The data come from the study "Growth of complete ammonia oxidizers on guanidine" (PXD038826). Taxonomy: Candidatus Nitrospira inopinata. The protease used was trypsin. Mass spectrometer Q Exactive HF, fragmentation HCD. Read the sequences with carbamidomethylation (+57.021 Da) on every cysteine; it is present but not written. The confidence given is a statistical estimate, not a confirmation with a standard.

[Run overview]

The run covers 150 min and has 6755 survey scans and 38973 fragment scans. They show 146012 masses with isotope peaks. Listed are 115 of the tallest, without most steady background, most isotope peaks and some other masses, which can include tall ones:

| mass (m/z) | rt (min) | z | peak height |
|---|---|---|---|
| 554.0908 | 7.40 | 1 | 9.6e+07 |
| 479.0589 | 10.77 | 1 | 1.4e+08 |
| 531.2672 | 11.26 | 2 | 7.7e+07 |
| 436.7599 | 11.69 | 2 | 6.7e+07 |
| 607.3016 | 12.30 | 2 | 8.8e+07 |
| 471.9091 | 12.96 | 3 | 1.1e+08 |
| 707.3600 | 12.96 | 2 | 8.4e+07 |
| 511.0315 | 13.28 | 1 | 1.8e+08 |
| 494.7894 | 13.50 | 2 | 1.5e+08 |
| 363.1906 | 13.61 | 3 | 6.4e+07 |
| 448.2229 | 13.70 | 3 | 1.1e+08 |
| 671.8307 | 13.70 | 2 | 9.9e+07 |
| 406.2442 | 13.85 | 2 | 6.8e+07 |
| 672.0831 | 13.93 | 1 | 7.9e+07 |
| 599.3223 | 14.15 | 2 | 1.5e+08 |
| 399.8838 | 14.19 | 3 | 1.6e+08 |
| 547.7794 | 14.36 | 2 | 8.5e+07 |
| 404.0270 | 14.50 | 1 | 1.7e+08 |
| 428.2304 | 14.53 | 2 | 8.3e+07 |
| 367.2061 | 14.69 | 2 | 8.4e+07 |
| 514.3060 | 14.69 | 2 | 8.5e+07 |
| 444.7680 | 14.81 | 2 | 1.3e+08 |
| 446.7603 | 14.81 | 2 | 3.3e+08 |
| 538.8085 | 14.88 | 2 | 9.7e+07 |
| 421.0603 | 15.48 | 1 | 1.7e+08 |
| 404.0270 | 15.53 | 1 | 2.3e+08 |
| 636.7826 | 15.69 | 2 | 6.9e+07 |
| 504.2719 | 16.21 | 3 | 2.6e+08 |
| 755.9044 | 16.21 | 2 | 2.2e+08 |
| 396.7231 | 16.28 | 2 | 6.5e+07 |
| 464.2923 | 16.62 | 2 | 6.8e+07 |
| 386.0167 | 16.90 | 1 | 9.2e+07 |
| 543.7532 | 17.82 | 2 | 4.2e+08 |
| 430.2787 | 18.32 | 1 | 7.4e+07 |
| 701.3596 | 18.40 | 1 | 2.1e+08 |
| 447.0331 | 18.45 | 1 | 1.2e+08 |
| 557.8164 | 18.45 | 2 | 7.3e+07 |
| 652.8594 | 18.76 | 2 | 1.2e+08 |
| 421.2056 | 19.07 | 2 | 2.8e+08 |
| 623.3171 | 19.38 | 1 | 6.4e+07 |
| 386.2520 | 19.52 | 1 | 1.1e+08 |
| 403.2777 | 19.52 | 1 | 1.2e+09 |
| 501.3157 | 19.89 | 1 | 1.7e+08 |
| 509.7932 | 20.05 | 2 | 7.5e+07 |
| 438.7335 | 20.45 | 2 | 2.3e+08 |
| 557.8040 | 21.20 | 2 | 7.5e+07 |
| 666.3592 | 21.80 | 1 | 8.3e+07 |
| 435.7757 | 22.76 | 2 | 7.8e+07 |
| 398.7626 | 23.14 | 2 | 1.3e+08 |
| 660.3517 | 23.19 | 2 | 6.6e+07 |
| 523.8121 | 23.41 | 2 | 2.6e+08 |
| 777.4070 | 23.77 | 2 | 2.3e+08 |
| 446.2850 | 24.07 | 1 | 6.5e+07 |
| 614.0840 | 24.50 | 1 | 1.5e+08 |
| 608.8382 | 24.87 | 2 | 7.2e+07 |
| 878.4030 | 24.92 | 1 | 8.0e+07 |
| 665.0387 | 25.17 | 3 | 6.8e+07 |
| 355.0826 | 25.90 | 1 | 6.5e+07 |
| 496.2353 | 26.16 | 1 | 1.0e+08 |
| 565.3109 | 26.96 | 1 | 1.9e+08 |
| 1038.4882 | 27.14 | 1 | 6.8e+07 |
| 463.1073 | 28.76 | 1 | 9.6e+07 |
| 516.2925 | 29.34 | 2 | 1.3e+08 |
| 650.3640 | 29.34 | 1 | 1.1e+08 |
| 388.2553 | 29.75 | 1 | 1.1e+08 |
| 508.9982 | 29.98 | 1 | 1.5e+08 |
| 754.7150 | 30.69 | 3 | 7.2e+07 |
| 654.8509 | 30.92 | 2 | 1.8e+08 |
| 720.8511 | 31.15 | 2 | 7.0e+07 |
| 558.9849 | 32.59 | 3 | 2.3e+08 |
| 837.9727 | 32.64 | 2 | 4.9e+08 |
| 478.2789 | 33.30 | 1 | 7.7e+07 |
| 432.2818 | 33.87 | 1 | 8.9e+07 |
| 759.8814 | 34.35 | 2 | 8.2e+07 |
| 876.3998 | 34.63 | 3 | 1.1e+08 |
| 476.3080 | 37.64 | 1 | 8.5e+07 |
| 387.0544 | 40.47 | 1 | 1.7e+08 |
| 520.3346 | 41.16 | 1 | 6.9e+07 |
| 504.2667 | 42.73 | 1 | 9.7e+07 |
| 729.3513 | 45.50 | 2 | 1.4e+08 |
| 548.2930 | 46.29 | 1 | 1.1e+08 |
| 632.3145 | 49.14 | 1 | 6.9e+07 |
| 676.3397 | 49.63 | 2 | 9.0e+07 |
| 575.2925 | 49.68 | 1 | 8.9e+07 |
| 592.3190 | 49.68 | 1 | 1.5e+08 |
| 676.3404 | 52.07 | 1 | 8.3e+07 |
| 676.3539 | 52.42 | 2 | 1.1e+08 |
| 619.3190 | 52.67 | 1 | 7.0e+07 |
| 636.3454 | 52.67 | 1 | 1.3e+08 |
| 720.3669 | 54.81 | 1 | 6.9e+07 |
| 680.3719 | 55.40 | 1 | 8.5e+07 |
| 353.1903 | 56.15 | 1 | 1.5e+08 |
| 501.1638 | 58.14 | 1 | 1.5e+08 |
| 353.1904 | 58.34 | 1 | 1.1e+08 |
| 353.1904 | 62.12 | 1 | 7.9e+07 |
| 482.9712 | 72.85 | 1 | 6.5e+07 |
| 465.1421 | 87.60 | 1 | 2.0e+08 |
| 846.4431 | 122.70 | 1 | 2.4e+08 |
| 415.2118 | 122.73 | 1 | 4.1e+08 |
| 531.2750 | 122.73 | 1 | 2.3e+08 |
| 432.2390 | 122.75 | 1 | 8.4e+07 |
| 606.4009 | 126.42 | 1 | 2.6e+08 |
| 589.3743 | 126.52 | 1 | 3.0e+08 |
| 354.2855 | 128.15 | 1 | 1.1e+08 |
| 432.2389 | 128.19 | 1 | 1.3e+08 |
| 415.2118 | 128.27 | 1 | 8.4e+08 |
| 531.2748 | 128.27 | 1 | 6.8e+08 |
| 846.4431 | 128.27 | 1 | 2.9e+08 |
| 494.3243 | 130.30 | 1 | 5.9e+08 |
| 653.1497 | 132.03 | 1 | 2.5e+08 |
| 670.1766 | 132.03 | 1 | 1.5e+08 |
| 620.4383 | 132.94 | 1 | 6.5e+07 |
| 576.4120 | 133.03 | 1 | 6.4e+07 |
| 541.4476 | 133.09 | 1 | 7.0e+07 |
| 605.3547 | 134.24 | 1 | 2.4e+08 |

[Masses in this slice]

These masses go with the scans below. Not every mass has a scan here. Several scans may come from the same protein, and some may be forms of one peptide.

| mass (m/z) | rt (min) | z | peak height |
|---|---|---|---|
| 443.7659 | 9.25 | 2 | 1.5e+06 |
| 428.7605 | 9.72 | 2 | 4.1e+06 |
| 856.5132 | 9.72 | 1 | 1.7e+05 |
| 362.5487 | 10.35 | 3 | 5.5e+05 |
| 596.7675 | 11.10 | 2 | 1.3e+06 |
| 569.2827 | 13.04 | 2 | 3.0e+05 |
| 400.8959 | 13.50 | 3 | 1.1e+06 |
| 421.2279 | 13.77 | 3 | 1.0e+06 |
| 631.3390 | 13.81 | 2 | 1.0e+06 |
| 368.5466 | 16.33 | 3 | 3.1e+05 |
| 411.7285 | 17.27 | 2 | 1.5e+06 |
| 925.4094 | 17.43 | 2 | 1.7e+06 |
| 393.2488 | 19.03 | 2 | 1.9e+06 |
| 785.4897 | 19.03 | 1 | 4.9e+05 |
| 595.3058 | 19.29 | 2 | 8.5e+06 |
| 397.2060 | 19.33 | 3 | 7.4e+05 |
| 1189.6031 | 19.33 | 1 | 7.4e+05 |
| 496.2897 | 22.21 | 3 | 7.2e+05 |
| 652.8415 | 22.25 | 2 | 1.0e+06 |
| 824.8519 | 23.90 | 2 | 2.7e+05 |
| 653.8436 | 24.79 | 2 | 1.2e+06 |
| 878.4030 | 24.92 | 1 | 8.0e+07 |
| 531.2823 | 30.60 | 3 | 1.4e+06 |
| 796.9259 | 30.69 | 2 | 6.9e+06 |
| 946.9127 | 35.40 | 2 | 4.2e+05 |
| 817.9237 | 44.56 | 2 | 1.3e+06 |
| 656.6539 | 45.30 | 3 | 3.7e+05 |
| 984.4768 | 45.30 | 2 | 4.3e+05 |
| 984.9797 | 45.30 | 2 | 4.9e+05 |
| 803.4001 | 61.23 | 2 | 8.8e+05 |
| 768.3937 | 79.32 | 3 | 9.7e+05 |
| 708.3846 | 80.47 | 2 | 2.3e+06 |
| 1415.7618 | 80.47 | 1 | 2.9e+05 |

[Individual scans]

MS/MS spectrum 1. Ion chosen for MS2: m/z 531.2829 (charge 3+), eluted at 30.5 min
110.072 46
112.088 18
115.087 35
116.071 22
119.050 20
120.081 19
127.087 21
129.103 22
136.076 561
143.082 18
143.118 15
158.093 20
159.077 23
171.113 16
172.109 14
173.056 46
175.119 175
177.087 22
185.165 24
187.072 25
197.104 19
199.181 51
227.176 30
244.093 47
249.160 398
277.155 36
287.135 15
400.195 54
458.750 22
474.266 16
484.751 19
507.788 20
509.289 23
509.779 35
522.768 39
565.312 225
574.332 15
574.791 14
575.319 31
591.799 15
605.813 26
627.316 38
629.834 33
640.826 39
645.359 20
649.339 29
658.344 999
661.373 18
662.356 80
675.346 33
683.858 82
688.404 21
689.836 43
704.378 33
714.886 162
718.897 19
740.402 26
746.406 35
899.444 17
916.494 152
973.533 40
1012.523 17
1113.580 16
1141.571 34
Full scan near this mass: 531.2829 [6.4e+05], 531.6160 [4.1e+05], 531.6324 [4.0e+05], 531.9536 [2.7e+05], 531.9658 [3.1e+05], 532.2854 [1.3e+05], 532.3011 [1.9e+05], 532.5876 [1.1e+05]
Identified fragments:
* 112.09 = imm. R-NH3
* 136.08 = imm. Y
* 143.12 = IG-CO internal
* 158.09 = y1-NH3
* 159.08 = TG internal
* 171.11 = IG internal
* 175.12 = y1
* 187.07 = GE internal
* 244.09 = GEG internal
* 249.16 = a2
* 277.16 = b2
* 287.14 = y2-NH3
* 400.20 = GEGR internal
* 458.75 = y8^2+
* 474.27 = y4
* 565.31 = y10^2+
* 575.32 = y5
* 629.83 = y11^2+
* 649.34 = y12-H2O^2+
* 658.34 = y12^2+
* 688.40 = y6
* 714.89 = y13^2+
* 916.49 = y8
Sequences that fit: {"YIGEGRPMITGLER": 0.99}
Protein: Small ribosomal subunit protein uS8 (rpsH, A0A0S4KTV3, Candidatus Nitrospira)

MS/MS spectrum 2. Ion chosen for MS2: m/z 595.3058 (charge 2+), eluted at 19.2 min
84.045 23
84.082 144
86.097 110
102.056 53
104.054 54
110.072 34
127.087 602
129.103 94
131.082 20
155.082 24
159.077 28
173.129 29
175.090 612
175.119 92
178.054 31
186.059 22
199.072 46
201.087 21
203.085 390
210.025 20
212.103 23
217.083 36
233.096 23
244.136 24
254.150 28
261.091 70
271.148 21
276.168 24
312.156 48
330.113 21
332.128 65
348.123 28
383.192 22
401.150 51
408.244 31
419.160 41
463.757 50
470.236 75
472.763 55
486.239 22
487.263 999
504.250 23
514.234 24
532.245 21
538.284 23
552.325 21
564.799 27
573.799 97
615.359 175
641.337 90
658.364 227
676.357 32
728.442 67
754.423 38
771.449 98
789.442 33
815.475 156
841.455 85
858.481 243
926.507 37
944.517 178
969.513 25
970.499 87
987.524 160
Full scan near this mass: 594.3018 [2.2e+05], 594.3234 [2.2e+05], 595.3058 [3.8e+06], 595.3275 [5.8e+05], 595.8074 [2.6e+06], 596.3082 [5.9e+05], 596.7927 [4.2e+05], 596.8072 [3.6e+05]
Identified fragments:
* 84.05 = imm. E-H2O
* 86.10 = imm. L/I
* 102.06 = imm. E
* 104.05 = imm. M
* 175.09 = a2
* 175.12 = y1
* 199.07 = ES-H2O internal
* 203.09 = b2
* 212.10 = PN internal
* 217.08 = ES internal
* 233.10 = ME-CO internal
* 261.09 = ME internal
* 276.17 = y2
* 330.11 = MES-H2O internal
* 332.13 = b3
* 348.12 = MES internal
* 401.15 = b4-H2O
* 419.16 = b4
* 470.24 = y4-NH3
* 487.26 = y4
* 504.25 = a5
* 514.23 = b5-H2O
* 532.25 = b5
* 641.34 = y5-NH3
* 658.36 = y5
* 754.42 = y6-NH3
* 771.45 = y6
* 841.46 = y7-NH3
* 858.48 = y7
* 969.51 = y8-H2O
* 970.50 = y8-NH3
* 987.52 = y8
Sequences that fit: {"AMESLK[Carbamyl]PNTR": 0.90}
Protein: Cytochrome c-554 (cycA, A0A0S4KP21, Candidatus Nitrospira)

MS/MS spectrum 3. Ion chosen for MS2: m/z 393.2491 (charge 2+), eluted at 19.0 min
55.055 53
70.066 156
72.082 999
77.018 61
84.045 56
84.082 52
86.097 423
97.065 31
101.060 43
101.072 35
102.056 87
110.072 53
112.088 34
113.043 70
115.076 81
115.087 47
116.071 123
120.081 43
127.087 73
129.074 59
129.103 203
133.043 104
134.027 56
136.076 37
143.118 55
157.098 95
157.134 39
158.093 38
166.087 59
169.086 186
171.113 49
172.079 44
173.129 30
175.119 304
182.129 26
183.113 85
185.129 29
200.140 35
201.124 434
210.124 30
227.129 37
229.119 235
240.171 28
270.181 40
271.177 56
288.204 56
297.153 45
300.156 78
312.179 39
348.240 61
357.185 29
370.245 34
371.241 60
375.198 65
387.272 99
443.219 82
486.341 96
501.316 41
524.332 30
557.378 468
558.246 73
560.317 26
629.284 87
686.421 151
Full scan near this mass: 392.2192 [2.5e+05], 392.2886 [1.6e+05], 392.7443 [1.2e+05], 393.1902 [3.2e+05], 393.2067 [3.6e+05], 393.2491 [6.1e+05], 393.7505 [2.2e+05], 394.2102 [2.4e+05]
Identified fragments:
* 72.08 = imm. V
* 84.05 = imm. E-H2O
* 86.10 = imm. L/I
* 102.06 = imm. E
* 112.09 = imm. R-NH3
* 143.12 = AV-CO internal
* 158.09 = y1-NH3
* 171.11 = AV internal
* 175.12 = y1
* 201.12 = a2
* 229.12 = b2
* 270.18 = AVV internal
* 271.18 = y2-NH3
* 288.20 = y2
* 300.16 = b3
* 370.25 = y3-NH3
* 387.27 = y3
* 486.34 = y4
* 557.38 = y5
* 686.42 = y6
Sequences that fit: {"VEAVVLR": 0.99}
Protein: Small ribosomal subunit protein bS1 (rpsA, A0A0S4KVA0, Candidatus Nitrospira)

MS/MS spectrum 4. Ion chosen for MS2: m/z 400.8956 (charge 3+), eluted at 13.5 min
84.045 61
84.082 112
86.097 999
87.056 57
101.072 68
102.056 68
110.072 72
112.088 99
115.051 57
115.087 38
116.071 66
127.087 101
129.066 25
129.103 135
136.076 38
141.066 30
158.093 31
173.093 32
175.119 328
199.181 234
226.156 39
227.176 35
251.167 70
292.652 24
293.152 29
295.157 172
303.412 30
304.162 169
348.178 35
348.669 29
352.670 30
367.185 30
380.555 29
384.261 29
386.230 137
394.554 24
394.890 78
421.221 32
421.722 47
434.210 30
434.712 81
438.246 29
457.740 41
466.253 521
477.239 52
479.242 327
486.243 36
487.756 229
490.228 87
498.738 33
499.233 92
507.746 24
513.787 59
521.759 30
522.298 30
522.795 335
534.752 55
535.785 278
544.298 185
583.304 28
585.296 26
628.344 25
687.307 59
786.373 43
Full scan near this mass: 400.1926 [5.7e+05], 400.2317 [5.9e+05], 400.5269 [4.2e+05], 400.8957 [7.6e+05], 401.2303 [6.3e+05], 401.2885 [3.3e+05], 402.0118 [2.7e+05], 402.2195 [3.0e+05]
Identified fragments:
* 84.05 = imm. E-H2O
* 86.10 = imm. L/I
* 102.06 = imm. E
* 112.09 = imm. R-NH3
* 158.09 = y1-NH3
* 175.12 = y1
* 199.18 = a2
* 227.18 = b2
* 295.16 = y4^2+
* 304.16 = y2
* 352.67 = y5^2+
* 384.26 = IK[Carbamyl]V internal
* 394.89 = precursor-H2O^3+
* 479.24 = y7-NH3^2+
* 487.76 = y7^2+
* 513.79 = b8^2+
* 535.79 = y8-NH3^2+
* 544.30 = y8^2+
* 687.31 = y5-NH3
* 786.37 = y6-NH3
Sequences that fit: {"IIK[Carbamyl]VDREER": 0.50, "[Carbamyl]-IIKVDREER": 0.40}
The peaks do not settle the modification site.
Protein: Small ribosomal subunit protein bS1 (rpsA, A0A0S4KVA0, Candidatus Nitrospira)

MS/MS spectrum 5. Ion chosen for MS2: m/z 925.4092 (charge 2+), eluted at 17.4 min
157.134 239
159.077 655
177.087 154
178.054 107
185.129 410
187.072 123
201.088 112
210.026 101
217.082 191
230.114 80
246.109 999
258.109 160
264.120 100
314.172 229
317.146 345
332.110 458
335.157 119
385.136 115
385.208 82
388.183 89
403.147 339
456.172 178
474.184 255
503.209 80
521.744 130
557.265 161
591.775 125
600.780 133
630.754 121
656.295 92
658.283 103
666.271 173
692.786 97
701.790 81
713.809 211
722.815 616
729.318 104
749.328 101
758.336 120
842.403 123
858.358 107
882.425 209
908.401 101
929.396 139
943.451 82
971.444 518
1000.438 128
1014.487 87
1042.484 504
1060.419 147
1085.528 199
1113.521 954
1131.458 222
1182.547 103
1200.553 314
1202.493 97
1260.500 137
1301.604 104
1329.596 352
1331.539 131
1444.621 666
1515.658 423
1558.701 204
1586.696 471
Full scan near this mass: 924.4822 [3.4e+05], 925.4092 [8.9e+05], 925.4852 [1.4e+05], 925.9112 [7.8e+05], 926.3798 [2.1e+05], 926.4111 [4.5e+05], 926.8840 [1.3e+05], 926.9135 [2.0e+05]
Identified fragments:
* 157.13 = a2
* 159.08 = y2-H2O
* 177.09 = y2
* 185.13 = b2
* 187.07 = DA internal
* 201.09 = AE internal
* 217.08 = SE internal
* 230.11 = AAS internal
* 246.11 = y3-H2O
* 258.11 = EAG internal
* 264.12 = y3
* 314.17 = b3
* 317.15 = y4-H2O
* 332.11 = SED internal
* 335.16 = y4
* 385.21 = b4
* 388.18 = y5-H2O
* 403.15 = ASED internal
* 503.21 = y6-H2O
* 521.74 = b10^2+
* 591.78 = b12-H2O^2+
* 600.78 = b12^2+
* 656.30 = b13-H2O^2+
* 713.81 = b14-H2O^2+
* 722.82 = b14^2+
* 749.33 = b15-H2O^2+
* 758.34 = b15^2+
* 842.40 = b8
* 943.45 = a9
* 971.44 = b9
* 1014.49 = a10
* 1042.48 = b10
* 1085.53 = a11
* 1113.52 = b11
* 1182.55 = b12-H2O
* 1200.55 = b12
* 1301.60 = a13
* 1329.60 = b13
* 1444.62 = b14
* 1515.66 = b15
* 1558.70 = a16
* 1586.70 = b16
Sequences that fit: {"LAEAGDREEAASEDAASGT": 0.99}
Protein: DNA gyrase subunit A (gyrA, A0A0S4KRK0, Candidatus Nitrospira)

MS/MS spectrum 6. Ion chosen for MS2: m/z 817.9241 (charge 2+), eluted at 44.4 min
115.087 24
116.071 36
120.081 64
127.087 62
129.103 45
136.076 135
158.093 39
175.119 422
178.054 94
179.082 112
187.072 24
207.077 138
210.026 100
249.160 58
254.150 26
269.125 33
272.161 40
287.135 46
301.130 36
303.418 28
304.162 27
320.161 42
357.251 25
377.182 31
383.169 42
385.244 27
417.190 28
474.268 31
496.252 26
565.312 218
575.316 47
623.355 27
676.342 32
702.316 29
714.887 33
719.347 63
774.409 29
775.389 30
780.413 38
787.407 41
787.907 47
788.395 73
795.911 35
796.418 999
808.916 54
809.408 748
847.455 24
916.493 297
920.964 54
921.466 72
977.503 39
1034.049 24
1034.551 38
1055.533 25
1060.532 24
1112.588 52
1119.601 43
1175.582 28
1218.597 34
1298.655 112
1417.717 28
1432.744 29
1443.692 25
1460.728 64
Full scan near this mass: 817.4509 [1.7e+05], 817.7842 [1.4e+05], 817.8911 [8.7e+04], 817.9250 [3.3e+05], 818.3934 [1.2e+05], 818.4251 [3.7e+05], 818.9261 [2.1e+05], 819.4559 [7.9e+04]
Relative to scan 1, this peptide measures about 43.01 Da heavier. Recurring here: that scan's y1, y4, y5, y8, y10^2+ and y13^2+. Moved by the same mass: scan 1's b2 to 320.16.
Identified fragments:
* 136.08 = imm. Y
* 158.09 = y1-NH3
* 175.12 = y1
* 179.08 = a1
* 187.07 = GE internal
* 207.08 = b1
* 254.15 = ITG-H2O internal
* 272.16 = ITG internal
* 287.14 = y2-NH3
* 304.16 = y2
* 320.16 = b2
* 377.18 = b3
* 385.24 = ITGL internal
* 474.27 = y4
* 565.31 = y10^2+
* 575.32 = y5
* 702.32 = b6-NH3
* 714.89 = y13^2+
* 719.35 = b6
* 808.92 = precursor-H2O^2+
* 809.41 = precursor-NH3^2+
* 916.49 = y8
* 1060.53 = b9
* 1112.59 = y10-NH3
* 1218.60 = b11
* 1298.66 = y12-NH3
* 1443.69 = b13-NH3
* 1460.73 = b13
Sequences that fit: {"[Carbamyl]-YIGEGRPMITGLER": 0.90}
Protein: Small ribosomal subunit protein uS8 (rpsH, A0A0S4KTV3, Candidatus Nitrospira)

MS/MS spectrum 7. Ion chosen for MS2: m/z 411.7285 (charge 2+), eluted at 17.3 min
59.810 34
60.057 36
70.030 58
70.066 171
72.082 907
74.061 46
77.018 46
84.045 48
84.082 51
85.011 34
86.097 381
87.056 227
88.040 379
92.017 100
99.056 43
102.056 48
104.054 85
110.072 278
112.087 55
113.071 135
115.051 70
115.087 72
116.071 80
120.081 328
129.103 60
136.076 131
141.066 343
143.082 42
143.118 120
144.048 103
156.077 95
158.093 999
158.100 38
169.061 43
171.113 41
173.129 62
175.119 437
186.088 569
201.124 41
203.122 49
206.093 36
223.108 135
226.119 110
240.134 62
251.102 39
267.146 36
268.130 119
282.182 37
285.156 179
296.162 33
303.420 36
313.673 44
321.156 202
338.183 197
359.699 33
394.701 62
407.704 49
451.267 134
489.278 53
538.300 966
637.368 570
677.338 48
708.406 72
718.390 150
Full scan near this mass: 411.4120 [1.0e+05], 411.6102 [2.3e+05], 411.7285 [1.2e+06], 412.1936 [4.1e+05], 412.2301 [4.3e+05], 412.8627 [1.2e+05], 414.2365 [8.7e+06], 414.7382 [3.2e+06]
Identified fragments:
* 72.08 = imm. V
* 86.10 = imm. L/I
* 87.06 = a1
* 112.09 = imm. R-NH3
* 136.08 = imm. Y
* 143.12 = AV-CO internal
* 158.09 = a2
* 169.06 = b2-NH3
* 171.11 = AV internal
* 173.13 = SL-CO internal
* 175.12 = y1
* 186.09 = b2
* 201.12 = SL internal
* 267.15 = b3-H2O
* 268.13 = b3-NH3
* 285.16 = b3
* 321.16 = y2-NH3
* 338.18 = y2
* 451.27 = y3
* 538.30 = y4
* 637.37 = y5
* 708.41 = y6
Sequences that fit: {"NAVSLYR": 0.99}
Protein: DNA gyrase subunit A (gyrA, A0A0S4KRK0, Candidatus Nitrospira)

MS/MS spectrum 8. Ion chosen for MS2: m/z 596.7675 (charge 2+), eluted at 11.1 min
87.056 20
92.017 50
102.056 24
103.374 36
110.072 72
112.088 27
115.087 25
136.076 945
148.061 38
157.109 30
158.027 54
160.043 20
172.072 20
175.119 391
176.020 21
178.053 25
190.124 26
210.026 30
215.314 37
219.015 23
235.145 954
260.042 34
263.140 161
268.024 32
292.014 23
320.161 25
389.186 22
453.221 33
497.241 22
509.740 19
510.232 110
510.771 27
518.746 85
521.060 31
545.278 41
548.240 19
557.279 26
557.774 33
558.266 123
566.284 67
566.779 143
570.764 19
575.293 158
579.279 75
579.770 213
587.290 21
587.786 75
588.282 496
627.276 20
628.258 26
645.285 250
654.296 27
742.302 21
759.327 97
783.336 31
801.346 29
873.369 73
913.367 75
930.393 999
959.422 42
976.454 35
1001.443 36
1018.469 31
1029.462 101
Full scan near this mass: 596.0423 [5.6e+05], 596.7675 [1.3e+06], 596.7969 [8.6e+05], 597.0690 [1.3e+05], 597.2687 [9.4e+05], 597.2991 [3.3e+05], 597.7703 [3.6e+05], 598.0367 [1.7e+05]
Identified fragments:
* 87.06 = imm. N
* 102.06 = imm. E
* 112.09 = imm. R-NH3
* 136.08 = imm. Y
* 148.06 = y1
* 172.07 = GN internal
* 235.15 = a2
* 263.14 = b2
* 320.16 = b3
* 627.28 = y5-H2O
* 628.26 = y5-NH3
* 645.29 = y5
* 742.30 = y6-NH3
* 759.33 = y6
* 873.37 = y7
* 913.37 = y8-NH3
* 930.39 = y8
* 1029.46 = y9
Sequences that fit: {"YVGNNPRDEE": 0.99}
Protein: Uncharacterized protein (NITINOP_1656, A0A0S4KQJ4, Candidatus Nitrospira)

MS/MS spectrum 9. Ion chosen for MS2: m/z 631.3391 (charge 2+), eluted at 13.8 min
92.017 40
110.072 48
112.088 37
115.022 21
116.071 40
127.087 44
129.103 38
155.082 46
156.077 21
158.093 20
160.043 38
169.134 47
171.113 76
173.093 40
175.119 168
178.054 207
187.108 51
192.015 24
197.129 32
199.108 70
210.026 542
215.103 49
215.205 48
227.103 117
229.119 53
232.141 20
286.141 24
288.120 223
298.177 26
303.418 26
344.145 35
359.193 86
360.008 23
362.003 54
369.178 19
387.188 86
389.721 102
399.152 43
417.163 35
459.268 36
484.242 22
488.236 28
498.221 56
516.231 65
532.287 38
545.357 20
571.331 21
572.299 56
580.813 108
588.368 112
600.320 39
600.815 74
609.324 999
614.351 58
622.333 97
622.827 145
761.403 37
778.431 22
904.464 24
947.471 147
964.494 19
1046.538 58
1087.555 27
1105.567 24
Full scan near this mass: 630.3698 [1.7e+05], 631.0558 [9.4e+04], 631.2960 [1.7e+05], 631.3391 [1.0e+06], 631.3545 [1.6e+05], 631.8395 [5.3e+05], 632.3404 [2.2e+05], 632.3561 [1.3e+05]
Identified fragments:
* 112.09 = imm. R-NH3
* 158.09 = y1-NH3
* 171.11 = a2
* 175.12 = y1
* 199.11 = b2
* 232.14 = y2
* 286.14 = VGE internal
* 298.18 = b3
* 389.72 = y6^2+
* 459.27 = y4
* 484.24 = b5
* 532.29 = y9^2+
* 572.30 = y10-NH3^2+
* 580.81 = y10^2+
* 622.33 = precursor-H2O^2+
* 622.83 = precursor-NH3^2+
* 761.40 = y6-NH3
* 778.43 = y6
* 947.47 = y8-NH3
* 964.49 = y8
* 1046.54 = y9-NH3
* 1087.56 = b10
Sequences that fit: {"TPVGEYRVQGR": 0.99}
Protein: DNA gyrase subunit A (gyrA, A0A0S4KRK0, Candidatus Nitrospira)

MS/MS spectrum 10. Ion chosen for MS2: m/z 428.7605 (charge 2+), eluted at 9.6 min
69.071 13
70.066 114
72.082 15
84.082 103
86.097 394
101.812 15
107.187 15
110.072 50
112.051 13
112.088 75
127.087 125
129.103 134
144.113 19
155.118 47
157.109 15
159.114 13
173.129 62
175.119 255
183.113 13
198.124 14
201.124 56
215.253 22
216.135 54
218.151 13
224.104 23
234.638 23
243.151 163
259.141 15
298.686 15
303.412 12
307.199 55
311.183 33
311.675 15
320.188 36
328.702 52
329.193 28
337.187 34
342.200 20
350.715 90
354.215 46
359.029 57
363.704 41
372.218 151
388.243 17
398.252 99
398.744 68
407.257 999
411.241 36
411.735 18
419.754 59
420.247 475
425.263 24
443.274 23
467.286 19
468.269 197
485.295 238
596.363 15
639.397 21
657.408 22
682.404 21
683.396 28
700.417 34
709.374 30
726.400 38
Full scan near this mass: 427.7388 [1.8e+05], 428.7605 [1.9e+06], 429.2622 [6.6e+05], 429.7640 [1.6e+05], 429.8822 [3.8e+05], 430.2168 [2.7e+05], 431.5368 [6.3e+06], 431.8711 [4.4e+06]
Identified fragments:
* 70.07 = imm. P
* 84.08 = imm. K-NH3
* 86.10 = imm. L/I
* 112.09 = imm. R-NH3
* 129.10 = a1
* 157.11 = y1-H2O
* 175.12 = y1
* 216.14 = a2
* 234.64 = y4-NH3^2+
* 243.15 = y4^2+
* 298.69 = y5-NH3^2+
* 307.20 = y5^2+
* 311.18 = PGR internal
* 342.20 = y6-NH3^2+
* 350.72 = y6^2+
* 354.22 = b3-H2O
* 388.24 = y3
* 419.75 = precursor-H2O^2+
* 420.25 = precursor-NH3^2+
* 467.29 = y4-H2O
* 468.27 = y4-NH3
* 485.30 = y4
* 596.36 = y5-NH3
* 682.40 = b6
* 683.40 = y6-NH3
* 700.42 = y6
Sequences that fit: {"[Carbamyl]-ISKPGRR": 0.85}
Protein: Small ribosomal subunit protein uS8 (rpsH, A0A0S4KTV3, Candidatus Nitrospira)

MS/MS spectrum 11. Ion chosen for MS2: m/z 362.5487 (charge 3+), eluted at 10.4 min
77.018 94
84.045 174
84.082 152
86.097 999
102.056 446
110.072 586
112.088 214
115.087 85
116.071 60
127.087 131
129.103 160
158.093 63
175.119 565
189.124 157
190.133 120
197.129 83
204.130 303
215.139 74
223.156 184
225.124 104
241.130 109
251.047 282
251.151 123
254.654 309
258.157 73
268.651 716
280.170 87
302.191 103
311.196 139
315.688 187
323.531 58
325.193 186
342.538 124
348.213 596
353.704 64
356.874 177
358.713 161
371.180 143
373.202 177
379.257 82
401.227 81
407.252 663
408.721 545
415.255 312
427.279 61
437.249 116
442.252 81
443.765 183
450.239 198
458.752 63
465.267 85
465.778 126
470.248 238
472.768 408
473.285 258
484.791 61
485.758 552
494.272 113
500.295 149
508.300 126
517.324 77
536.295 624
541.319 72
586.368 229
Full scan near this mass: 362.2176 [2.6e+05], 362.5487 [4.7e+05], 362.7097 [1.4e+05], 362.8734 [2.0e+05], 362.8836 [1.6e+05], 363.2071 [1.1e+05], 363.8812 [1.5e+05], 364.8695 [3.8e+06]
Identified fragments:
* 112.09 = imm. R-NH3
* 158.09 = y1-NH3
* 175.12 = y1
* 356.87 = precursor-NH3^3+
* 371.18 = b3
* 401.23 = y3-NH3
* 415.26 = y7^2+
* 442.25 = a4
* 443.77 = y8^2+
* 470.25 = b4
* 500.30 = y4-NH3
* 517.32 = y4
Sequences that fit: {"[Carbamyl]-RGNVVVSRR": 0.35}
Protein: Small ribosomal subunit protein bS1 (rpsA, A0A0S4KVA0, Candidatus Nitrospira), if the peptide is right

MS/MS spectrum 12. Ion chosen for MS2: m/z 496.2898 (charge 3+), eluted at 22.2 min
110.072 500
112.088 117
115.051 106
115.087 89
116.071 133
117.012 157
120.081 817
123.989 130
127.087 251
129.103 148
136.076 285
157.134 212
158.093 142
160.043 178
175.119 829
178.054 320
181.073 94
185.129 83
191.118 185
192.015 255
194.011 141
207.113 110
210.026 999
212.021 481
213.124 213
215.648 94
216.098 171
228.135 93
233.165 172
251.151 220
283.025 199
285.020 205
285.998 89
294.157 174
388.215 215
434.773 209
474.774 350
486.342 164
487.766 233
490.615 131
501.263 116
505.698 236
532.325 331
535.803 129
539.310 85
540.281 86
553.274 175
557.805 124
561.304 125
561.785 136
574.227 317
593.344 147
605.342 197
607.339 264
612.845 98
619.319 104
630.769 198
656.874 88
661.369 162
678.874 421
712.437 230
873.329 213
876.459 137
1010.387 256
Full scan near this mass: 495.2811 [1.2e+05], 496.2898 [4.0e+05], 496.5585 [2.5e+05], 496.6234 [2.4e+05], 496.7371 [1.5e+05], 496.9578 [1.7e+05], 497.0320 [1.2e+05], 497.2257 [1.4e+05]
Identified fragments:
* 112.09 = imm. R-NH3
* 120.08 = imm. F
* 158.09 = y1-NH3
* 175.12 = y1
* 233.17 = a2
* 388.22 = b6^2+
* 434.77 = y7^2+
* 486.34 = y4
* 490.62 = precursor-NH3^3+
* 501.26 = b8^2+
* 535.80 = y9^2+
* 557.81 = b9^2+
* 605.34 = y10-NH3^2+
* 607.34 = b10^2+
* 619.32 = b5
* 656.87 = b11^2+
* 678.87 = y11-NH3^2+
* 712.44 = y6
Sequences that fit: {"LFRSDRPELVVR": 0.99}
Protein: Uncharacterized protein (NITINOP_1320, A0A0S4KPL8, Candidatus Nitrospira)

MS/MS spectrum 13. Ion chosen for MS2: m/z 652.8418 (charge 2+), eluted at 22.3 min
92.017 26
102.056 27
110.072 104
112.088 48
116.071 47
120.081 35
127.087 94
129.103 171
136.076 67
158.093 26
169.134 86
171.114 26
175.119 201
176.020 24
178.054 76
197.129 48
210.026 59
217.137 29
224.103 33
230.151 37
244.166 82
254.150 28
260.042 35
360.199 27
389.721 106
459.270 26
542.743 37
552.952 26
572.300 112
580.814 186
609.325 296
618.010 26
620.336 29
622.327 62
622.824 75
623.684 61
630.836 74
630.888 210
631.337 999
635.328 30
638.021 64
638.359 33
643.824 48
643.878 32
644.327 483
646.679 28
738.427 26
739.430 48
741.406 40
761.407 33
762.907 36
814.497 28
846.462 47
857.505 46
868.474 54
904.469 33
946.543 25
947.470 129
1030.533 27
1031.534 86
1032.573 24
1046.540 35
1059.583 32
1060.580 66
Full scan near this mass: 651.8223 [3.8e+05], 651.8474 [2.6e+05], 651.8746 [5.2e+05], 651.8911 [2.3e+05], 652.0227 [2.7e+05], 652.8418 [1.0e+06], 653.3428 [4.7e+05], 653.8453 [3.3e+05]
Against scan 9, the neutral mass is about 43.01 Da heavier. Recurring here: that scan's y1, y4, y6^2+ and y10^2+.
Identified fragments:
* 102.06 = imm. E
* 112.09 = imm. R-NH3
* 136.08 = imm. Y
* 158.09 = y1-NH3
* 175.12 = y1
* 224.10 = b2-H2O
* 254.15 = PVG internal
* 360.20 = y3
* 389.72 = y6^2+
* 459.27 = y4
* 572.30 = y10-NH3^2+
* 580.81 = y10^2+
* 644.33 = precursor-NH3^2+
* 761.41 = y6-NH3
* 947.47 = y8-NH3
* 1046.54 = y9-NH3
Sequences that fit: {"[Carbamyl]-TPVGEYRVQGR": 0.90}
Protein: DNA gyrase subunit A (gyrA, A0A0S4KRK0, Candidatus Nitrospira)

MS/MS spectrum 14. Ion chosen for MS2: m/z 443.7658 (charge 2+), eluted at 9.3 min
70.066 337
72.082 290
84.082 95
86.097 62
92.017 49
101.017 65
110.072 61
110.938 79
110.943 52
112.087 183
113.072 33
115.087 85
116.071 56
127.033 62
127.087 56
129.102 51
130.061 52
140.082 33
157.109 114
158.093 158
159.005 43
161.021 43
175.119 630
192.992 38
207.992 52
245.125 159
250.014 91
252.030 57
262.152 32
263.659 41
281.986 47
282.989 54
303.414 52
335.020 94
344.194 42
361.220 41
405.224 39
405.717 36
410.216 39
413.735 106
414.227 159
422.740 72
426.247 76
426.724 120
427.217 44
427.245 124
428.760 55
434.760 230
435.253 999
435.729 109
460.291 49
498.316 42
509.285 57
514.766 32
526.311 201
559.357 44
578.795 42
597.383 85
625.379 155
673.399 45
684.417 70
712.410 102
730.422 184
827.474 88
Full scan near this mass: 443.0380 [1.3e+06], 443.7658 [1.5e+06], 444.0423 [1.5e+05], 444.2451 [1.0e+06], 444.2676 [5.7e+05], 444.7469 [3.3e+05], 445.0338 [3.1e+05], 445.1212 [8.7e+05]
Identified fragments:
* 72.08 = imm. V
* 112.09 = imm. R-NH3
* 157.11 = y1-H2O
* 158.09 = y1-NH3
* 175.12 = y1
* 245.13 = y2-NH3
* 262.15 = y2
* 263.66 = b5^2+
* 344.19 = y3-NH3
* 361.22 = y3
* 410.22 = b4-NH3
* 427.25 = b4
* 434.76 = precursor-H2O^2+
* 435.25 = precursor-NH3^2+
* 460.29 = y4
* 498.32 = a5
* 509.29 = b5-NH3
* 526.31 = b5
* 559.36 = y5
* 597.38 = a6
* 625.38 = b6
* 673.40 = y6
* 684.42 = a7
* 712.41 = b7
* 730.42 = y7
Sequences that fit: {"RGNVVVSR": 0.99}
Protein: Small ribosomal subunit protein bS1 (rpsA, A0A0S4KVA0, Candidatus Nitrospira)

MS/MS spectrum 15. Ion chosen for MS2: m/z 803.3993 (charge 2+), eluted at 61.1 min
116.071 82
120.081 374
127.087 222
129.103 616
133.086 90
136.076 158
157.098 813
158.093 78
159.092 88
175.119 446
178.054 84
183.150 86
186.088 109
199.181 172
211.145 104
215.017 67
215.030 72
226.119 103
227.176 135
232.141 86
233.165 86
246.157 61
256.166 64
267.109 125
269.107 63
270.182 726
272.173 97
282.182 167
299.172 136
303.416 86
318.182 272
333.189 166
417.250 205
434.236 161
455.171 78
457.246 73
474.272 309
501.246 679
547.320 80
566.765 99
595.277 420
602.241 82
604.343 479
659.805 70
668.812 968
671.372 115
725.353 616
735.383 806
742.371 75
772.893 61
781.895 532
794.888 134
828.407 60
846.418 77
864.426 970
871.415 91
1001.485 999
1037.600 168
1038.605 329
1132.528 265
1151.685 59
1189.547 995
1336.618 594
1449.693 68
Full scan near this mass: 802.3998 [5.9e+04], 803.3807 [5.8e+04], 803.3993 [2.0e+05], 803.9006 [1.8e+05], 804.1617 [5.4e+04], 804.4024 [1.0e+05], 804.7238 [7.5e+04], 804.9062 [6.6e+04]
Identified fragments:
* 120.08 = imm. F
* 129.10 = a1
* 157.10 = b1
* 158.09 = y1-NH3
* 175.12 = y1
* 246.16 = y2
* 267.11 = HE internal
* 269.11 = MH internal
* 270.18 = b2
* 318.18 = LFG internal
* 333.19 = y3
* 417.25 = b3
* 434.24 = y4
* 455.17 = GMHE internal
* 474.27 = b4
* 501.25 = y9^2+
* 547.32 = y5
* 566.77 = y10^2+
* 595.28 = y11^2+
* 604.34 = y6
* 659.81 = y12-H2O^2+
* 668.81 = y12^2+
* 725.35 = y13^2+
* 735.38 = y7
* 742.37 = b6
* 794.89 = precursor-NH3^2+
* 846.42 = y8-H2O
* 864.43 = y8
* 871.42 = b7
* 1001.49 = y9
* 1132.53 = y10
* 1189.55 = y11
* 1336.62 = y12
* 1449.69 = y13
Sequences that fit: {"[Carbamyl]-ILFGMHEMGLTSAR": 0.90}
Protein: DNA gyrase subunit A (gyrA, A0A0S4KRK0, Candidatus Nitrospira)

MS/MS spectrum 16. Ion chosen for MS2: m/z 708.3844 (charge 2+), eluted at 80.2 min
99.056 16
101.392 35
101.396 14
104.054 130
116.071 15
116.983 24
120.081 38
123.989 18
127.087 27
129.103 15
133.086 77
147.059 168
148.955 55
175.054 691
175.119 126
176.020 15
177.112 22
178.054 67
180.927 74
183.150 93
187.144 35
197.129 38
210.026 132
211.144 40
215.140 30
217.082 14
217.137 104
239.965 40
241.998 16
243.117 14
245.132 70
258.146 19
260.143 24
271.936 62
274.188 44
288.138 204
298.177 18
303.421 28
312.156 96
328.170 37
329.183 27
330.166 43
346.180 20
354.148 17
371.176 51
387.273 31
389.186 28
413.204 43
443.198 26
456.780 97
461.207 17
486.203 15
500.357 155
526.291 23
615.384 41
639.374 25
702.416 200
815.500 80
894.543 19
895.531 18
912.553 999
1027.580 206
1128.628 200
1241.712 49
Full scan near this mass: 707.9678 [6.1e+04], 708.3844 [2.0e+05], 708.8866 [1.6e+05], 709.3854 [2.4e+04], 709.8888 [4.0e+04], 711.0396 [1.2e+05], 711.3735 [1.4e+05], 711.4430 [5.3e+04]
Identified fragments:
* 104.05 = imm. M
* 147.06 = a1
* 175.05 = b1
* 175.12 = y1
* 183.15 = PI-CO internal
* 187.14 = LT-CO internal
* 197.13 = LT-H2O internal
* 211.14 = PI internal
* 215.14 = LT internal
* 217.08 = TD internal
* 260.14 = a2
* 274.19 = y2
* 288.14 = b2
* 298.18 = PIS internal
* 312.16 = LTD-H2O internal
* 330.17 = LTD internal
* 371.18 = b3-H2O
* 387.27 = y3
* 389.19 = b3
* 413.20 = DPIS internal
* 456.78 = y8^2+
* 486.20 = b4-H2O
* 500.36 = y4
* 526.29 = PISDL internal
* 615.38 = y5
* 639.37 = PISDLL internal
* 702.42 = y6
* 815.50 = y7
* 894.54 = y8-H2O
* 895.53 = y8-NH3
* 912.55 = y8
* 1027.58 = y9
* 1128.63 = y10
* 1241.71 = y11
Sequences that fit: {"[Carbamyl]-MLTDPISDLLVR": 0.90}
Protein: Small ribosomal subunit protein uS8 (rpsH, A0A0S4KTV3, Candidatus Nitrospira)

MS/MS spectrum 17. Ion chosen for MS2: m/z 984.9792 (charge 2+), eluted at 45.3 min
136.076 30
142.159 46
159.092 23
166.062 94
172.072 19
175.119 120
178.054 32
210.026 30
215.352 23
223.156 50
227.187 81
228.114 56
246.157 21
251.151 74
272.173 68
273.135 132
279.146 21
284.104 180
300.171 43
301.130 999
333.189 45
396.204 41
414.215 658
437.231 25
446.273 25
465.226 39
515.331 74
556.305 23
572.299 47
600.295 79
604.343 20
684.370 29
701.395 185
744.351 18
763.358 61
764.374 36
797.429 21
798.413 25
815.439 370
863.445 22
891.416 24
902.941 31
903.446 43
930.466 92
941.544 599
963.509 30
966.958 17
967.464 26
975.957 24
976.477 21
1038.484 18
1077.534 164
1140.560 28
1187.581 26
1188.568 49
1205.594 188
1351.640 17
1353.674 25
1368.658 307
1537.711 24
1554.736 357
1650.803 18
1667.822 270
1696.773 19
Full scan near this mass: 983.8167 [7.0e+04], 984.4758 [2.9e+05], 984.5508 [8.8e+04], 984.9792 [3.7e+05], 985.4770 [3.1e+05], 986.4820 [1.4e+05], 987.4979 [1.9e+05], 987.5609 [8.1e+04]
Identified fragments:
* 136.08 = imm. Y
* 159.09 = imm. W
* 175.12 = y1
* 223.16 = HL-CO internal
* 246.16 = y2
* 251.15 = HL internal
* 273.14 = a2
* 300.17 = LW internal
* 301.13 = b2
* 333.19 = y3
* 396.20 = b3-H2O
* 414.22 = b3
* 437.23 = HLW internal
* 446.27 = y4
* 572.30 = a4
* 600.30 = b4
* 604.34 = y6
* 684.37 = y7-NH3
* 701.40 = y7
* 763.36 = b5
* 797.43 = y8-H2O
* 798.41 = y8-NH3
* 815.44 = y8
* 891.42 = b6
* 902.94 = y15^2+
* 903.45 = y15^2+ 13C
* 930.47 = y9
* 975.96 = precursor-NH3^2+
* 1038.48 = b7
* 1077.53 = y10
* 1187.58 = y11-H2O
* 1188.57 = y11-NH3
* 1205.59 = y11
* 1351.64 = y12-NH3
* 1368.66 = y12
* 1537.71 = y13-NH3
* 1554.74 = y13
* 1650.80 = y14-NH3
* 1667.82 = y14
Sequences that fit: {"YHLWYQFDNPGTLSAR isolated at M+1": 0.99}
Protein: VPLPA-CTERM protein sorting domain-containing protein (NITINOP_0453, A0A0S4KN69, Candidatus Nitrospira)

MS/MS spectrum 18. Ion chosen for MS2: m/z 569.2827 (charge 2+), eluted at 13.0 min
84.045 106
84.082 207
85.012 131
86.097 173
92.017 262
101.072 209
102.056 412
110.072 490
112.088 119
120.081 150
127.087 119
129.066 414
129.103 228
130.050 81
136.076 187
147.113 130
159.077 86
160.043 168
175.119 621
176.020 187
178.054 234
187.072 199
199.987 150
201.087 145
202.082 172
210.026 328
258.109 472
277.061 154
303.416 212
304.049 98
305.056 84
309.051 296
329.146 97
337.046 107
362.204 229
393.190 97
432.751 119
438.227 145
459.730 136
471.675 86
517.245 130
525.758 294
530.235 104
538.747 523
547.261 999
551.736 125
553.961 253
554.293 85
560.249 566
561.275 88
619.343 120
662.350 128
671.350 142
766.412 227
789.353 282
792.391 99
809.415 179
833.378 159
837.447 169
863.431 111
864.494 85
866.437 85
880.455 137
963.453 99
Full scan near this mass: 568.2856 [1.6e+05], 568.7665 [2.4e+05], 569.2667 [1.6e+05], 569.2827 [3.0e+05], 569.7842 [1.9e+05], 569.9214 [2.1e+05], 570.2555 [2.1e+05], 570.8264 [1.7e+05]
Identified fragments:
* 84.05 = imm. E-H2O
* 84.08 = imm. K-NH3
* 101.07 = a2
* 102.06 = imm. E
* 120.08 = imm. F
* 129.07 = b2
* 129.10 = y1-H2O
* 147.11 = y1
* 258.11 = b3
* 329.15 = b4
* 362.20 = y3
* 662.35 = y5
* 792.39 = y6-NH3
* 809.42 = y6
* 863.43 = y7-NH3
* 880.46 = y7
Sequences that fit: {"AGEAFEK[Carbamyl]SQK": 0.90}
Protein: Cytochrome c-554 (cycA, A0A0S4KP21, Candidatus Nitrospira)

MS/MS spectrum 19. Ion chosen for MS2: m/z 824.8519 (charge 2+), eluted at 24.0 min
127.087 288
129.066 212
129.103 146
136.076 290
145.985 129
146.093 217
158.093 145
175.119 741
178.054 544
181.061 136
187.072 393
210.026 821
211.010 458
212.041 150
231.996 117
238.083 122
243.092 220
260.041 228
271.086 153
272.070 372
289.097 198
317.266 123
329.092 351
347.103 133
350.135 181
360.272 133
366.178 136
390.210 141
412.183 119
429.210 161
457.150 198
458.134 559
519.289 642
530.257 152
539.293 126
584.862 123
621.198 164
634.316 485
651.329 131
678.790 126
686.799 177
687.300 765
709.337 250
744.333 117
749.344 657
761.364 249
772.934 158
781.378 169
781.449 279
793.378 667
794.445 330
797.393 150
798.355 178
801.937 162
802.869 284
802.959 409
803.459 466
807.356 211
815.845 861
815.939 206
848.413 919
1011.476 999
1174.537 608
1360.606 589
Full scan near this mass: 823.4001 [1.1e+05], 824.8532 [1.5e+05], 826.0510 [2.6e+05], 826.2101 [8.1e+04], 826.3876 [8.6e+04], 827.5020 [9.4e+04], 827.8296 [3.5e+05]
Identified fragments:
* 136.08 = imm. Y
* 158.09 = y1-NH3
* 175.12 = y1
* 187.07 = GE internal
* 271.09 = b2-H2O
* 272.07 = b2-NH3
* 289.10 = b2
* 329.09 = b3-NH3
* 347.10 = CGE internal
* 350.14 = GEY internal
* 457.15 = b4-H2O
* 458.13 = b4-NH3
* 519.29 = y5
* 621.20 = b5-NH3
* 634.32 = y6
* 749.34 = y7
* 815.85 = precursor-H2O^2+
* 848.41 = y8
* 1011.48 = y9
* 1174.54 = y10
* 1360.61 = y12
Sequences that fit: {"QCGEYYVDDATTAR": 0.99}
Protein: Type II toxin-antitoxin system MqsA family antitoxin (NITINOP_2852, A0A0S4KWR4, Candidatus Nitrospira)

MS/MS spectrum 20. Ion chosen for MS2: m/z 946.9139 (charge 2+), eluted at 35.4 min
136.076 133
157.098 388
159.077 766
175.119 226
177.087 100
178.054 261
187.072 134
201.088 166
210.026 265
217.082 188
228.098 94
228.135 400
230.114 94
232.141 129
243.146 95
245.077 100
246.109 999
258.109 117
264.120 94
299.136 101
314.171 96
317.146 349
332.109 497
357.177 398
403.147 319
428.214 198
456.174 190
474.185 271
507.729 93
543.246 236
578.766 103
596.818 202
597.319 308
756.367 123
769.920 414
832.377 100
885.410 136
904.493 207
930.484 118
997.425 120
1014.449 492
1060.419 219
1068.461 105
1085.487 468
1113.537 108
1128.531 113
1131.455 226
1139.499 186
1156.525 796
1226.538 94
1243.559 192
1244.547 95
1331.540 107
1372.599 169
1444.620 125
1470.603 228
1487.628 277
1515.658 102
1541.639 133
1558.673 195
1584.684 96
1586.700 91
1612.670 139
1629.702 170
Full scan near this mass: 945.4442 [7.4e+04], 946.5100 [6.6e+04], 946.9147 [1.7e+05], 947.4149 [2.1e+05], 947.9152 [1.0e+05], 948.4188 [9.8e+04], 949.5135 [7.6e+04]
Relative to scan 5, this peptide measures about 43.01 Da heavier. Shared peaks include scan 5's y2 and y3. Moved by the same mass: scan 5's b2 to 228.14, b3 to 357.18, b4 to 428.21, b8 to 885.41, b9 to 1014.45.
Identified fragments:
* 157.10 = b1
* 159.08 = y2-H2O
* 177.09 = y2
* 187.07 = DA internal
* 201.09 = AE internal
* 217.08 = SE internal
* 228.14 = b2
* 230.11 = AAS internal
* 245.08 = ED internal
* 246.11 = y3-H2O
* 258.11 = EAG internal
* 264.12 = y3
* 317.15 = y4-H2O
* 332.11 = SED internal
* 357.18 = b3
* 403.15 = ASED internal
* 428.21 = b4
* 507.73 = b9^2+
* 543.25 = b10^2+
* 578.77 = b11^2+
* 756.37 = b7
* 885.41 = b8
* 997.43 = b9-NH3
* 1014.45 = b9
* 1068.46 = b10-NH3
* 1085.49 = b10
* 1128.53 = a11
* 1139.50 = b11-NH3
* 1156.53 = b11
* 1226.54 = b12-NH3
* 1243.56 = b12
* 1372.60 = b13
* 1470.60 = b14-NH3
* 1487.63 = b14
* 1541.64 = b15-NH3
* 1558.67 = b15
* 1612.67 = b16-NH3
* 1629.70 = b16
Sequences that fit: {"[Carbamyl]-LAEAGDREEAASEDAASGT": 0.90}
Protein: DNA gyrase subunit A (gyrA, A0A0S4KRK0, Candidatus Nitrospira)

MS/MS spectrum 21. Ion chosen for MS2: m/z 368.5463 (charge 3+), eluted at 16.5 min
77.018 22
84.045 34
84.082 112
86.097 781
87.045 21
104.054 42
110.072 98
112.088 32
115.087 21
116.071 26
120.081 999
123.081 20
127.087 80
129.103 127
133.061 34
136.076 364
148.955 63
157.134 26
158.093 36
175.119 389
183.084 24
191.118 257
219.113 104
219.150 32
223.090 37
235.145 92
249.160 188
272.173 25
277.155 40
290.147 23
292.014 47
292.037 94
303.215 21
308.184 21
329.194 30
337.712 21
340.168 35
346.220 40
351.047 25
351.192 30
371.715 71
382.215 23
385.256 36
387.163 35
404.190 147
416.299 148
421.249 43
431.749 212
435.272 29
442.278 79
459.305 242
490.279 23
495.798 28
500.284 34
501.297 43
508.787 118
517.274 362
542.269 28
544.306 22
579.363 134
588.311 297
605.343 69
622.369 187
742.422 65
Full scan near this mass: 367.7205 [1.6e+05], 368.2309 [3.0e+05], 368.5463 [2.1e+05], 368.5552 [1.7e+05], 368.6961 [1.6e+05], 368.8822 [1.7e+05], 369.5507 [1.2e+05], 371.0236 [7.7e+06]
Identified fragments:
* 84.08 = imm. K-NH3
* 86.10 = imm. L/I
* 112.09 = imm. R-NH3
* 136.08 = imm. Y
* 158.09 = y1-NH3
* 175.12 = y1
* 235.15 = a2
* 272.17 = y2
* 371.72 = y7^2+
* 385.26 = y3
* 421.25 = y8^2+
* 500.28 = y4
* 742.42 = y7
Sequences that fit: {"VYVGGKDIPR": 0.99}
Protein: Small ribosomal subunit protein uS8 (rpsH, A0A0S4KTV3, Candidatus Nitrospira)

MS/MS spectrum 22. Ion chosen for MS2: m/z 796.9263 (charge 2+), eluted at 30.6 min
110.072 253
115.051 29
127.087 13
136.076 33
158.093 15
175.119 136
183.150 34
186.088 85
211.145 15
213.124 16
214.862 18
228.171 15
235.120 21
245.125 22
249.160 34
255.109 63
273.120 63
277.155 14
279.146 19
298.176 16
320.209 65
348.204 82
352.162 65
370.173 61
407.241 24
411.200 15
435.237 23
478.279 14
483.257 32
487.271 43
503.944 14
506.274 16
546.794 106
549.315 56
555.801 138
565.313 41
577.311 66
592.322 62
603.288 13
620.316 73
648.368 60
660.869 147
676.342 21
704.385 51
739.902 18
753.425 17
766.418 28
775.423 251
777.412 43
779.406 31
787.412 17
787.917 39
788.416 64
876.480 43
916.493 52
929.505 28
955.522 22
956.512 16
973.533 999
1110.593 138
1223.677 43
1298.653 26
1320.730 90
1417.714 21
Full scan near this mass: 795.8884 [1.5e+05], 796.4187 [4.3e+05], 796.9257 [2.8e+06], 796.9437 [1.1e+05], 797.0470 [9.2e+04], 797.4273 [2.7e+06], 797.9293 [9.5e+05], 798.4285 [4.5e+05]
Identified fragments:
* 136.08 = imm. Y
* 158.09 = y1-NH3
* 175.12 = y1
* 249.16 = a2
* 277.16 = b2
* 565.31 = y10^2+
* 676.34 = b6
* 787.41 = precursor-H2O^2+
* 787.92 = precursor-H2O^2+ 13C
* 788.42 = precursor-H2O^2+ 13C2
* 916.49 = y8
* 1298.65 = y12-NH3
* 1417.71 = b13
Sequences that fit: {"YIGEGRPMITGLER isolated at M+1": 0.55}
Protein: Small ribosomal subunit protein uS8 (rpsH, A0A0S4KTV3, Candidatus Nitrospira), if the peptide is right

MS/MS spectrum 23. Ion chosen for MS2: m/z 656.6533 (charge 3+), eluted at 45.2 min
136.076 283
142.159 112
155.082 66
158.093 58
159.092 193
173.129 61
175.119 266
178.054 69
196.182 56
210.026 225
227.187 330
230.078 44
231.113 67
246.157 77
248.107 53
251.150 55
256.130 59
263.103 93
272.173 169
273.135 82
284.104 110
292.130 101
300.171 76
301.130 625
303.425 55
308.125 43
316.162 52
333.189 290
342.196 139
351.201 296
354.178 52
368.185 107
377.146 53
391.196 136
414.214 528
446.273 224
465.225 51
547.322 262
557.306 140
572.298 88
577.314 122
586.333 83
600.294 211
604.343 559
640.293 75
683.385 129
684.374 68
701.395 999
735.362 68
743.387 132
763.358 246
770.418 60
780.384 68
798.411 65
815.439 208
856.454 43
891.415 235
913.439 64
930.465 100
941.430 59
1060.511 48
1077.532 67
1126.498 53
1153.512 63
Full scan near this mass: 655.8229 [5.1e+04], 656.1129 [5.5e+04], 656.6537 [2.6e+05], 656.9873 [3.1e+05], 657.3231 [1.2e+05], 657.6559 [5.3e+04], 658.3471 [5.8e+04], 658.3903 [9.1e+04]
Identified fragments:
* 136.08 = imm. Y
* 155.08 = PG internal
* 158.09 = y1-NH3
* 159.09 = imm. W
* 175.12 = y1
* 230.08 = DN internal
* 246.16 = y2
* 251.15 = HL internal
* 256.13 = PGT internal
* 263.10 = FD internal
* 273.14 = a2
* 292.13 = YQ internal
* 300.17 = LW internal
* 301.13 = b2
* 316.16 = y3-NH3
* 333.19 = y3
* 342.20 = y7-H2O^2+
* 351.20 = y7^2+
* 377.15 = FDN internal
* 414.21 = b3
* 446.27 = y4
* 547.32 = y5
* 572.30 = a4
* 586.33 = y6-H2O
* 600.29 = b4
* 604.34 = y6
* 683.39 = y7-H2O
* 684.37 = y7-NH3
* 701.40 = y7
* 735.36 = a5
* 763.36 = b5
* 798.41 = y8-NH3
* 815.44 = y8
* 891.42 = b6
* 913.44 = y9-NH3
* 930.47 = y9
* 1060.51 = y10-NH3
* 1077.53 = y10
* 1153.51 = b8
Sequences that fit: {"YHLWYQFDNPGTLSAR": 0.99}
Protein: VPLPA-CTERM protein sorting domain-containing protein (NITINOP_0453, A0A0S4KN69, Candidatus Nitrospira)

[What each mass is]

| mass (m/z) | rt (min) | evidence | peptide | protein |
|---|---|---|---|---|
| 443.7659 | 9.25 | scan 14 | RGNVVVSR | rpsA |
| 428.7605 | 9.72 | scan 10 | [Carbamyl]-ISKPGRR | rpsH |
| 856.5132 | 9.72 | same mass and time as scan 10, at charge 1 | [Carbamyl]-ISKPGRR | rpsH |
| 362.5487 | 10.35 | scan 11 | [Carbamyl]-RGNVVVSRR (only a guess) | rpsA, if the peptide is right |
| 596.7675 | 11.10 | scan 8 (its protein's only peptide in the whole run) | YVGNNPRDEE | Uncharacterized protein (A0A0S4KQJ4) (rests on one peptide) |
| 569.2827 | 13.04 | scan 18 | AGEAFEK[Carbamyl]SQK | cycA |
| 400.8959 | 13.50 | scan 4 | IIK[Carbamyl]VDREER (site uncertain) | rpsA |
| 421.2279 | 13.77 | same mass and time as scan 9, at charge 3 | TPVGEYRVQGR | gyrA |
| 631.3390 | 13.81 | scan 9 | TPVGEYRVQGR | gyrA |
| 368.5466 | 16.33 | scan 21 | VYVGGKDIPR | rpsH |
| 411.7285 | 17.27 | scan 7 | NAVSLYR | gyrA |
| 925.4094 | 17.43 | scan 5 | LAEAGDREEAASEDAASGT | gyrA |
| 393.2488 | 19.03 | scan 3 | VEAVVLR | rpsA |
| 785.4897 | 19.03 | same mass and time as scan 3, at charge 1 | VEAVVLR | rpsA |
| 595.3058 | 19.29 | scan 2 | AMESLK[Carbamyl]PNTR | cycA |
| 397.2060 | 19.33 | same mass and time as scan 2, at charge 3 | AMESLK[Carbamyl]PNTR | cycA |
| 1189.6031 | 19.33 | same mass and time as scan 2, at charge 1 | AMESLK[Carbamyl]PNTR | cycA |
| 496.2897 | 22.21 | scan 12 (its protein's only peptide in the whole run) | LFRSDRPELVVR | Uncharacterized protein (A0A0S4KPL8) (rests on one peptide) |
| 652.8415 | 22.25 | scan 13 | [Carbamyl]-TPVGEYRVQGR | gyrA |
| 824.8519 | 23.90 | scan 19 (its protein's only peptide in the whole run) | QCGEYYVDDATTAR | Type II toxin-antitoxin system MqsA family antitoxin (A0A0S4KWR4) (rests on one peptide) |
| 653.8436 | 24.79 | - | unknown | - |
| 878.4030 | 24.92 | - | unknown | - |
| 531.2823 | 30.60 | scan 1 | YIGEGRPMITGLER | rpsH |
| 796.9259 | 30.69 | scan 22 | YIGEGRPMITGLER isolated at M+1 (uncertain) | rpsH, if the peptide is right |
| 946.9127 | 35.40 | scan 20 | [Carbamyl]-LAEAGDREEAASEDAASGT | gyrA |
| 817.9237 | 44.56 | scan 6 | [Carbamyl]-YIGEGRPMITGLER | rpsH |
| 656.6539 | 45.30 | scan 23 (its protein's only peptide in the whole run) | YHLWYQFDNPGTLSAR | VPLPA-CTERM protein sorting domain-containing protein (A0A0S4KN69) (rests on one peptide) |
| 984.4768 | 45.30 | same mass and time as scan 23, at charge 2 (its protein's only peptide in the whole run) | YHLWYQFDNPGTLSAR | VPLPA-CTERM protein sorting domain-containing protein (A0A0S4KN69) (rests on one peptide) |
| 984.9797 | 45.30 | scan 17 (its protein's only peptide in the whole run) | YHLWYQFDNPGTLSAR isolated at M+1 | VPLPA-CTERM protein sorting domain-containing protein (A0A0S4KN69) (rests on one peptide) |
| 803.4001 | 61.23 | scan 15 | [Carbamyl]-ILFGMHEMGLTSAR | gyrA |
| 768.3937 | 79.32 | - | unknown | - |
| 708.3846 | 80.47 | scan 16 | [Carbamyl]-MLTDPISDLLVR | rpsH |
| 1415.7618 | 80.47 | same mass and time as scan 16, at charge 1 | [Carbamyl]-MLTDPISDLLVR | rpsH |

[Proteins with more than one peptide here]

- Scans 1, 6, 10, 16 and 21: 4 peptides of Small ribosomal subunit protein uS8 (rpsH, A0A0S4KTV3, Candidatus Nitrospira). These scans cover residues 1-12 and 65-95 of its 131 residues. Scan 22 may belong here too.
- Scans 2 and 18: 2 peptides of Cytochrome c-554 (cycA, A0A0S4KP21, Candidatus Nitrospira). These scans cover residues 53-62 and 128-137 of its 239 residues.
- Scans 3, 4 and 14: 3 peptides of Small ribosomal subunit protein bS1 (rpsA, A0A0S4KVA0, Candidatus Nitrospira). These scans cover residues 171-178, 423-429 and 514-522 of its 569 residues. Scan 11 may belong here too.
- Scans 5, 7, 9, 13, 15 and 20: 4 peptides of DNA gyrase subunit A (gyrA, A0A0S4KRK0, Candidatus Nitrospira). These scans cover residues 47-60, 518-524, 724-734 and 808-826 of its 826 residues.